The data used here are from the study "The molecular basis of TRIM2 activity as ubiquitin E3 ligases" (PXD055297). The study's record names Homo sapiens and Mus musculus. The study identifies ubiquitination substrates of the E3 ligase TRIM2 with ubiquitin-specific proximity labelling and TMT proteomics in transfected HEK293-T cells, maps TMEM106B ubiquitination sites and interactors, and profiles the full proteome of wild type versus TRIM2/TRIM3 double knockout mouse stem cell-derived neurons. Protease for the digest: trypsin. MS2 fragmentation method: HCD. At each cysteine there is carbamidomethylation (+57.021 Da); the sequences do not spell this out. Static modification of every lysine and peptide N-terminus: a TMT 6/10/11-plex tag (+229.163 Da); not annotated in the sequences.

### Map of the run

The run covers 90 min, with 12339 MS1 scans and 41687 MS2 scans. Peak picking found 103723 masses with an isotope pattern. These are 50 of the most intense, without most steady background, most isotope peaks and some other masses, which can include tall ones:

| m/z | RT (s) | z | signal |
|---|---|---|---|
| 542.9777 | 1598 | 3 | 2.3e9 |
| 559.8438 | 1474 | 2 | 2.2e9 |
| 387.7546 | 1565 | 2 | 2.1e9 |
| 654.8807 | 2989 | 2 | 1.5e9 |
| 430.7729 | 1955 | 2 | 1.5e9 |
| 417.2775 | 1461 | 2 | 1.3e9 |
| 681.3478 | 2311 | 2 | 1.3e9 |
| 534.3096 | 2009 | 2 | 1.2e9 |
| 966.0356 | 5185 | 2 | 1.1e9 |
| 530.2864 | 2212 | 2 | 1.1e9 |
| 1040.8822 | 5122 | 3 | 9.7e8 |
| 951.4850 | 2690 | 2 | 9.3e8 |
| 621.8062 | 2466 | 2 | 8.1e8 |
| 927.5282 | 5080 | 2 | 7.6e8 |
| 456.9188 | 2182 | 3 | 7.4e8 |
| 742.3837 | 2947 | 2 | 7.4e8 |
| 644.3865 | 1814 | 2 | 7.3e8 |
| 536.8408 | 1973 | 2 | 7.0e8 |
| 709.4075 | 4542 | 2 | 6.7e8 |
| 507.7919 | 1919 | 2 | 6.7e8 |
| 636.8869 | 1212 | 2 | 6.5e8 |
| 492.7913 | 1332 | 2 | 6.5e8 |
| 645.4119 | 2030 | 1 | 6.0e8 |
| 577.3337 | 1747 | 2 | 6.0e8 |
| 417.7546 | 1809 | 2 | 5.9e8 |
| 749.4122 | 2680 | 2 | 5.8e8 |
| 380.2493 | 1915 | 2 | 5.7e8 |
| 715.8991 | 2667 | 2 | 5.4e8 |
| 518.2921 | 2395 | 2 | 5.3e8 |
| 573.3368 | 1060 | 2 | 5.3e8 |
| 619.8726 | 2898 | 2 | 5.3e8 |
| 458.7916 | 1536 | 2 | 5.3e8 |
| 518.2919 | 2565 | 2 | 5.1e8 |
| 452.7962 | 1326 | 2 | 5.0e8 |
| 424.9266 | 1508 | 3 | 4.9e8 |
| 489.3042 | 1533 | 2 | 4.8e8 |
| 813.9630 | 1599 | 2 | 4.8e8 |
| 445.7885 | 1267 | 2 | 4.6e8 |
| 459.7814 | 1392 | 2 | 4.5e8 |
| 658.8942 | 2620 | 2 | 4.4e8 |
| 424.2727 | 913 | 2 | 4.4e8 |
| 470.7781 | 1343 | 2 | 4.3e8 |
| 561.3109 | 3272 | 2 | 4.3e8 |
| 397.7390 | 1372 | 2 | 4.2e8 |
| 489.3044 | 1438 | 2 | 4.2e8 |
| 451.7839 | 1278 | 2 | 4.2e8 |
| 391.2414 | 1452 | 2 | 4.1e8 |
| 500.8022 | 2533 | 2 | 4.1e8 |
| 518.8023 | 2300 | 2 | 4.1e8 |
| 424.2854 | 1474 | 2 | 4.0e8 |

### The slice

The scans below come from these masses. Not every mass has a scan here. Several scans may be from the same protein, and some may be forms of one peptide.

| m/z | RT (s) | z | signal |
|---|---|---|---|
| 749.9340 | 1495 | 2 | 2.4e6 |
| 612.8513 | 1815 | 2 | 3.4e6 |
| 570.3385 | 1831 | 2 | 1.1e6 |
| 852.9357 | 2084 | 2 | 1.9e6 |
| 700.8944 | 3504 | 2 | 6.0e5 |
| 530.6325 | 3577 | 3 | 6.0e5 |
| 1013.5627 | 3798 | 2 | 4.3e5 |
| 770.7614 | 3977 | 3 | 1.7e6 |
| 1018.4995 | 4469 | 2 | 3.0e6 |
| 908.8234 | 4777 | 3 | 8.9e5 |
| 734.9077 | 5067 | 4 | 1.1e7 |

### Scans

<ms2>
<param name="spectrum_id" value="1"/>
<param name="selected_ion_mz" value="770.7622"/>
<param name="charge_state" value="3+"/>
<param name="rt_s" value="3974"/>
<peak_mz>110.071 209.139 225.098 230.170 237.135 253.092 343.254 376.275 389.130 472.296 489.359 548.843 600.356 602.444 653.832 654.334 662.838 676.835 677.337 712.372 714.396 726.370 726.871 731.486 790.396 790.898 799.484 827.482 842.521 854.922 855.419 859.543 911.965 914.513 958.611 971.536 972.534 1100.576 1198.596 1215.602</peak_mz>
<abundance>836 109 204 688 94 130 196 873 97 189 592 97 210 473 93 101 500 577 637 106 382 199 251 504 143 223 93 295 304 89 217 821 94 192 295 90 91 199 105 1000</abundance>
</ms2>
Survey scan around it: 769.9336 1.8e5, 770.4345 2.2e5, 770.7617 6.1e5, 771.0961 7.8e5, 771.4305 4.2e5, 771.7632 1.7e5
Proposed sequence: LEQNLSGEDHVQELLK [0.99]
From: Golgin subfamily A member 1 (Golga1, Q9CW79)
Annotated peaks: 110.071 imm. H, 209.139 HV-CO internal, 225.098 DH-CO internal, 230.170 whole tag, 237.135 HV internal, 253.092 DH internal, 343.254 b1, 376.275 y1, 389.130 SGED internal, 472.296 b2, 489.359 y2, 600.356 b3, 602.444 y3, 676.835 b10++, 677.337 b10++ M+1, 714.396 b4, 726.370 b11++, 726.871 b11++ M+1, 731.486 y4, 790.396 b12++, 790.898 b12++ M+1, 799.484 a5, 827.482 b5, 842.521 y5-NH3, 854.922 b13++, 859.543 y5, 914.513 b6, 958.611 y6, 971.536 b7, 972.534 b7 M+1, 1100.576 b8, 1215.602 b9

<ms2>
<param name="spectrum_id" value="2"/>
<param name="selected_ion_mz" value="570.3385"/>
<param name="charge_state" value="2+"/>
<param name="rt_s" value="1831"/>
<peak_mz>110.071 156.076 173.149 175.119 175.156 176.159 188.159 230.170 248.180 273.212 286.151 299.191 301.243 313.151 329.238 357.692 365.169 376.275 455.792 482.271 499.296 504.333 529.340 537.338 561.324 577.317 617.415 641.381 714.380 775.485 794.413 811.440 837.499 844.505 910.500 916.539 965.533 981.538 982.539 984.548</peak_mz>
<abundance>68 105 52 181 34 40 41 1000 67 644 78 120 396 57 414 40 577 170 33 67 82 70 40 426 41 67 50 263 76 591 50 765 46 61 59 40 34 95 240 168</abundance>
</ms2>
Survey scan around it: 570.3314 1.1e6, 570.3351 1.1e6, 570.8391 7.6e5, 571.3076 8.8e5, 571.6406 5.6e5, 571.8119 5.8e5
Proposed sequence: VPTNPVQR [0.98]
From: Pseudouridylate synthase RPUSD4, mitochondrial (Rpusd4, Q9CWX4)
Annotated peaks: 175.119 y1, 230.170 whole tag, 286.151 y2-NH3, 301.243 a1, 313.151 PTN internal, 329.238 b1, 357.692 y6++, 482.271 y4-NH3, 499.296 y4, 641.381 b4, 714.380 y6, 794.413 y7-NH3, 811.440 y7, 837.499 b6

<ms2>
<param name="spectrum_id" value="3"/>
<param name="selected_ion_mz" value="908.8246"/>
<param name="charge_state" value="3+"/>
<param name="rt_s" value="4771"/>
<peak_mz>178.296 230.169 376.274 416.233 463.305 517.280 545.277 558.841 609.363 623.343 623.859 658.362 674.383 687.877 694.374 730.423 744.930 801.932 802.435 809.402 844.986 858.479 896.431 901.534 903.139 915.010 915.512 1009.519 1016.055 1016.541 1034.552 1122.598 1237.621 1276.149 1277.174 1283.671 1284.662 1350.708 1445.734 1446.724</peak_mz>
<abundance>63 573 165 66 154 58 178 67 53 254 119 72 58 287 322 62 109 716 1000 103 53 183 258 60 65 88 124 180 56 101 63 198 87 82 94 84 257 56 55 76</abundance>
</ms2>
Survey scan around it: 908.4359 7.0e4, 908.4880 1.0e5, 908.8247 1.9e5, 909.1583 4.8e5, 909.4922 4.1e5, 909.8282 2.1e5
Proposed sequence: GEEITKEEIDILSDACSK [0.99]
From: Mitochondrial proton/calcium exchanger protein (Letm1, Q9Z2I0)
Annotated peaks: 230.169 whole tag, 376.274 y1, 416.233 b2, 463.305 y2, 517.280 a3, 545.277 b3, 558.841 b6++, 623.343 y3, 658.362 b4, 687.877 b8++, 694.374 y4, 801.932 b10++, 802.435 b10++ M+1, 809.402 y5, 858.479 b11++, 896.431 y6, 903.139 precursor-NH3+++, 915.010 b12++, 915.512 b12++ M+1, 1009.519 y7, 1016.055 b14++, 1122.598 y8, 1237.621 y9, 1350.708 y10

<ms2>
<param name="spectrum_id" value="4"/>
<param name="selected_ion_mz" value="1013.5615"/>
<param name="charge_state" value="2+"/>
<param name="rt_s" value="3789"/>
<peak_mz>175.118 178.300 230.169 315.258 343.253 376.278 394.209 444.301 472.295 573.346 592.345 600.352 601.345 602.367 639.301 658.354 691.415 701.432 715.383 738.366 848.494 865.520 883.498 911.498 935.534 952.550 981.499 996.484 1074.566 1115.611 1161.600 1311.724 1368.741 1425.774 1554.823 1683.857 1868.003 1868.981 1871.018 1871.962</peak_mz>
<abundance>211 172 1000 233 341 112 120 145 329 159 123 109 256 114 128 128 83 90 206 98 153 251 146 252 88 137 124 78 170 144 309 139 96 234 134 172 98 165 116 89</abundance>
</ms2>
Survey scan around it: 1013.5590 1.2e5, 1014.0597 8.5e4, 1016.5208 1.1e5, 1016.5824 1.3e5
Proposed sequence: LEEGGPVYSPPAQVVVR [0.99]
From: Mitochondrial proton/calcium exchanger protein (Letm1, Q9Z2I0)
Annotated peaks: 175.118 y1, 230.169 whole tag, 315.258 a1, 343.253 b1, 394.209 PPAQ internal, 444.301 a2, 472.295 b2, 573.346 a3, 592.345 PPAQVV internal, 601.345 b3, 658.354 b4, 715.383 b5, 848.494 y8-NH3, 865.520 y8, 883.498 a7, 911.498 b7, 935.534 y9-NH3, 952.550 y9, 1074.566 b8, 1115.611 y10, 1161.600 b9, 1311.724 y12, 1368.741 y13, 1425.774 y14, 1554.823 b13, 1683.857 y16

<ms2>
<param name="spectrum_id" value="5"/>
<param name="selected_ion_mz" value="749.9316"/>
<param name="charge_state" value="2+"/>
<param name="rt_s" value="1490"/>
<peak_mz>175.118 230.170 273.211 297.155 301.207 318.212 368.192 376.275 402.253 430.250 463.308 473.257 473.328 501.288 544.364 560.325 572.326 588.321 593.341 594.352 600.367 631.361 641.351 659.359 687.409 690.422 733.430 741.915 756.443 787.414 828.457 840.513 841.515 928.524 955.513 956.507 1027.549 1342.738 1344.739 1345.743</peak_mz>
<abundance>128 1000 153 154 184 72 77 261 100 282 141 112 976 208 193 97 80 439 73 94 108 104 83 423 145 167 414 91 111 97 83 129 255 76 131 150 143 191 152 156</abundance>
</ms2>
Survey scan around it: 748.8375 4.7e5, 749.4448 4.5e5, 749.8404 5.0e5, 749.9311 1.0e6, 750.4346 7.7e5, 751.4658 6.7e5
Proposed sequence: AQ[Deamidated]ASAPAQAPK [0.99]
From: Large ribosomal subunit protein eL29 (Rpl29, P47915)
Annotated peaks: 230.170 whole tag, 273.211 a1, 297.155 PAQ internal, 301.207 b1, 368.192 APAQ internal, 376.275 y1, 402.253 a2, 430.250 b2, 473.328 y2, 501.288 b3, 544.364 y3, 560.325 a4, 588.321 b4, 631.361 a5, 641.351 b5-H2O, 659.359 b5, 840.513 y6, 955.513 b8

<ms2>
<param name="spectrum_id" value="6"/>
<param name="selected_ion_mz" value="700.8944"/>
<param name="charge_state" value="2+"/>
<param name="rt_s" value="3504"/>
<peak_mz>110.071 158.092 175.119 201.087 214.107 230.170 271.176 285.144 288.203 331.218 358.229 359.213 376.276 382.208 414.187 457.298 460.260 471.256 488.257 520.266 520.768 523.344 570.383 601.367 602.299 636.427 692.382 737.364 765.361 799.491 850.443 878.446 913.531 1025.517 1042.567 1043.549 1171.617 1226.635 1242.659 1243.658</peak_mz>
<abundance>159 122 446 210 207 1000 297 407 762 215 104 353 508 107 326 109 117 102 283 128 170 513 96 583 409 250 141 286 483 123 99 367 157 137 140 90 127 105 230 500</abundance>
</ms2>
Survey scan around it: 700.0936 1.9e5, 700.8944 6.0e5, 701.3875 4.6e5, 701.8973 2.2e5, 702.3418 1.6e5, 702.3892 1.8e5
Proposed sequence: EENYIFK [0.99]
From: Methionine--tRNA ligase, mitochondrial (Mars2, Q499X9)
Annotated peaks: 230.170 whole tag, 331.218 a1, 359.213 b1, 376.276 y1, 460.260 a2, 488.257 b2, 523.344 y2, 602.299 b3, 636.427 y3, 692.382 precursor-NH3++, 737.364 a4, 765.361 b4, 799.491 y4, 878.446 b5, 913.531 y5, 1025.517 b6, 1042.567 y6

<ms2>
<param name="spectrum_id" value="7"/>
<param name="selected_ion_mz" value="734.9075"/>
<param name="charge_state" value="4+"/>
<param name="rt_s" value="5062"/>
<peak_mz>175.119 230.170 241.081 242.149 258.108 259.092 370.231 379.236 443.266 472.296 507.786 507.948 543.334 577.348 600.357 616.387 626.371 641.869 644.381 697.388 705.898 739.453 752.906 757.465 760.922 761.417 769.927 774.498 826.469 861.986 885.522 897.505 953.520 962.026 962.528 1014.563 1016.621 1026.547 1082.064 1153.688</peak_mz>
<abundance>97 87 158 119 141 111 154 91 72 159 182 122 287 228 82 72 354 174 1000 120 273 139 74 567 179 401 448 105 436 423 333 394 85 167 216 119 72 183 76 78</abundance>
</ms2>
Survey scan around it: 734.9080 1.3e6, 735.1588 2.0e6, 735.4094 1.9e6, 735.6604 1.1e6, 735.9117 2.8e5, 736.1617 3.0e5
Proposed sequence: LEATLQEEAAIQQEHLEELKR [0.99]
From: Mitochondrial proton/calcium exchanger protein (Letm1, Q9Z2I0)
Annotated peaks: 175.119 y1, 230.170 whole tag, 241.081 EE-H2O internal, 242.149 LQ internal, 258.108 QE internal, 259.092 EE internal, 443.266 y5-H2O++, 472.296 b2, 543.334 b3, 577.348 y7++, 616.387 a4, 626.371 b4-H2O, 641.869 y8++, 644.381 b4, 697.388 y9-NH3++, 705.898 y9++, 739.453 b5-H2O, 757.465 b5, 760.922 y10-H2O++, 761.417 y10-NH3++, 769.927 y10++, 774.498 y4, 826.469 y11++, 861.986 y12++, 885.522 b6, 897.505 y13++, 953.520 y14-NH3++, 962.026 y14++, 962.528 y14++ M+1, 1014.563 b7, 1016.621 y6, 1026.547 y15++, 1082.064 b17++, 1153.688 y7

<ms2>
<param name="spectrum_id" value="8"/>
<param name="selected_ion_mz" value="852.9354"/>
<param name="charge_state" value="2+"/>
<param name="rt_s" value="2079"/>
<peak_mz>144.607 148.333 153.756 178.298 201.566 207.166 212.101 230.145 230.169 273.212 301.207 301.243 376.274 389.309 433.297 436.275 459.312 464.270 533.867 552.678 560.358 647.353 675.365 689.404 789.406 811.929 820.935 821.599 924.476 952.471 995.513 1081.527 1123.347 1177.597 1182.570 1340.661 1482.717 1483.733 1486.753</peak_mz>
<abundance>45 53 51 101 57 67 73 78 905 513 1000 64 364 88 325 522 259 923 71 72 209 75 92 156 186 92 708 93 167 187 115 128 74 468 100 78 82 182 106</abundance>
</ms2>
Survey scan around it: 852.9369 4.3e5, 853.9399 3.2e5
Proposed sequence: AYPNNYETM[Oxidation]K [0.99]
From: RNA polymerase-associated protein CTR9 homolog (Ctr9, Q62018)
Annotated peaks: 212.101 PN internal, 230.169 whole tag, 273.212 a1, 301.207 b1, 376.274 y1, 436.275 a2, 459.312 y2-CH4SO, 464.270 b2, 560.358 y3-CH4SO, 675.365 b4, 689.404 y4-CH4SO, 789.406 b5, 820.935 precursor-CH4SO++, 924.476 a6, 952.471 b6, 1081.527 b7, 1177.597 y8-CH4SO, 1182.570 b8, 1340.661 y9-CH4SO

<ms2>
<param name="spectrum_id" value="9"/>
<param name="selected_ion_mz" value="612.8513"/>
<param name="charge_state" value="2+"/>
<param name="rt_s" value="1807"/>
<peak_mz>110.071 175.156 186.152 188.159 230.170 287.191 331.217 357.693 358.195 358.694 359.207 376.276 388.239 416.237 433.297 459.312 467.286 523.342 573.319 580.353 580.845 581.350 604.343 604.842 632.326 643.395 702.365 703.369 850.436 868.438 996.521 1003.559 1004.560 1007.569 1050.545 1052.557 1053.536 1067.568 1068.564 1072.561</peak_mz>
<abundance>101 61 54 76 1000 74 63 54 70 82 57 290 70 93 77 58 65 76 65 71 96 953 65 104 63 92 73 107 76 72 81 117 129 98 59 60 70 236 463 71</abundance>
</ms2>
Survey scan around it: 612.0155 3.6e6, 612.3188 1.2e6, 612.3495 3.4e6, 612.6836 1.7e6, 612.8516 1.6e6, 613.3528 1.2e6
Proposed sequence: GEQSAFK [0.90]
From: Trafficking protein particle complex subunit 14 (Trappc14, Q3UTZ3)
Annotated peaks: 230.170 whole tag, 287.191 b1, 376.276 y1, 388.239 a2, 416.237 b2, 523.342 y2, 604.343 precursor-NH3++, 702.365 b5

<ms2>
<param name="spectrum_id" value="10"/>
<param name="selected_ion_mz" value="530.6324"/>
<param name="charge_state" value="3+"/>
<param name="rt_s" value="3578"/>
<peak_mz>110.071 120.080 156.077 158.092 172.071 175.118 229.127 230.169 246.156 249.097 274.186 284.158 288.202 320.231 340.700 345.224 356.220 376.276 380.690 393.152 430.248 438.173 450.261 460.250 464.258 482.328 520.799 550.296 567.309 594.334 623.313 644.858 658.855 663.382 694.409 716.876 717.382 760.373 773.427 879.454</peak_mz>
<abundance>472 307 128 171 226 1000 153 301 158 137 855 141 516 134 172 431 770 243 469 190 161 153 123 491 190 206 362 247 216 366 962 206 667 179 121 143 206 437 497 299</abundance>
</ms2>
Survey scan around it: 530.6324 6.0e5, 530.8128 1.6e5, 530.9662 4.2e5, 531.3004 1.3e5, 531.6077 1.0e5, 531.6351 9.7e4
Proposed sequence: IRPDSELFEVR [0.99]
From: Golgin subfamily A member 1 (Golga1, Q9CW79)
Annotated peaks: 120.080 imm. F, 158.092 y1-NH3, 175.118 y1, 230.169 whole tag, 274.186 y2, 356.220 b4++, 464.258 b6++, 482.328 b2-NH3, 520.799 b7++, 550.296 y4, 594.334 b8++, 658.855 b9++, 663.382 y5, 694.409 b4-NH3, 879.454 y7

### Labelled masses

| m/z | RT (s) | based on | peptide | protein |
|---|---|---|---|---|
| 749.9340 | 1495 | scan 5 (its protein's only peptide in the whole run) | AQ[Deamidated]ASAPAQAPK | Rpl29 (rests on one peptide) |
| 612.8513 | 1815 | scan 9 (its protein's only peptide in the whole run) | GEQSAFK | Trappc14 (rests on one peptide) |
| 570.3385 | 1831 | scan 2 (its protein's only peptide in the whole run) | VPTNPVQR | Rpusd4 (rests on one peptide) |
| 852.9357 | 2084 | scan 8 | AYPNNYETM[Oxidation]K | Ctr9 |
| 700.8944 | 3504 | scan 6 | EENYIFK | Mars2 |
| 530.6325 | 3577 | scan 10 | IRPDSELFEVR | Golga1 |
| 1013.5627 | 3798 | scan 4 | LEEGGPVYSPPAQVVVR | Letm1 |
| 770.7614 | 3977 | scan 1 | LEQNLSGEDHVQELLK | Golga1 |
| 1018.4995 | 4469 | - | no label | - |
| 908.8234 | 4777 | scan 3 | GEEITKEEIDILSDACSK | Letm1 |
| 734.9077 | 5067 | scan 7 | LEATLQEEAAIQQEHLEELKR | Letm1 |

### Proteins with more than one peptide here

- Scans 1 and 10: 2 peptides of Golgin subfamily A member 1 (Golga1, Q9CW79). These scans cover residues 307-322 and 648-658 of its 758 residues.
- Scans 3, 4 and 7: 3 peptides of Mitochondrial proton/calcium exchanger protein (Letm1, Q9Z2I0). These scans cover residues 133-149, 465-485 and 536-553 of its 738 residues.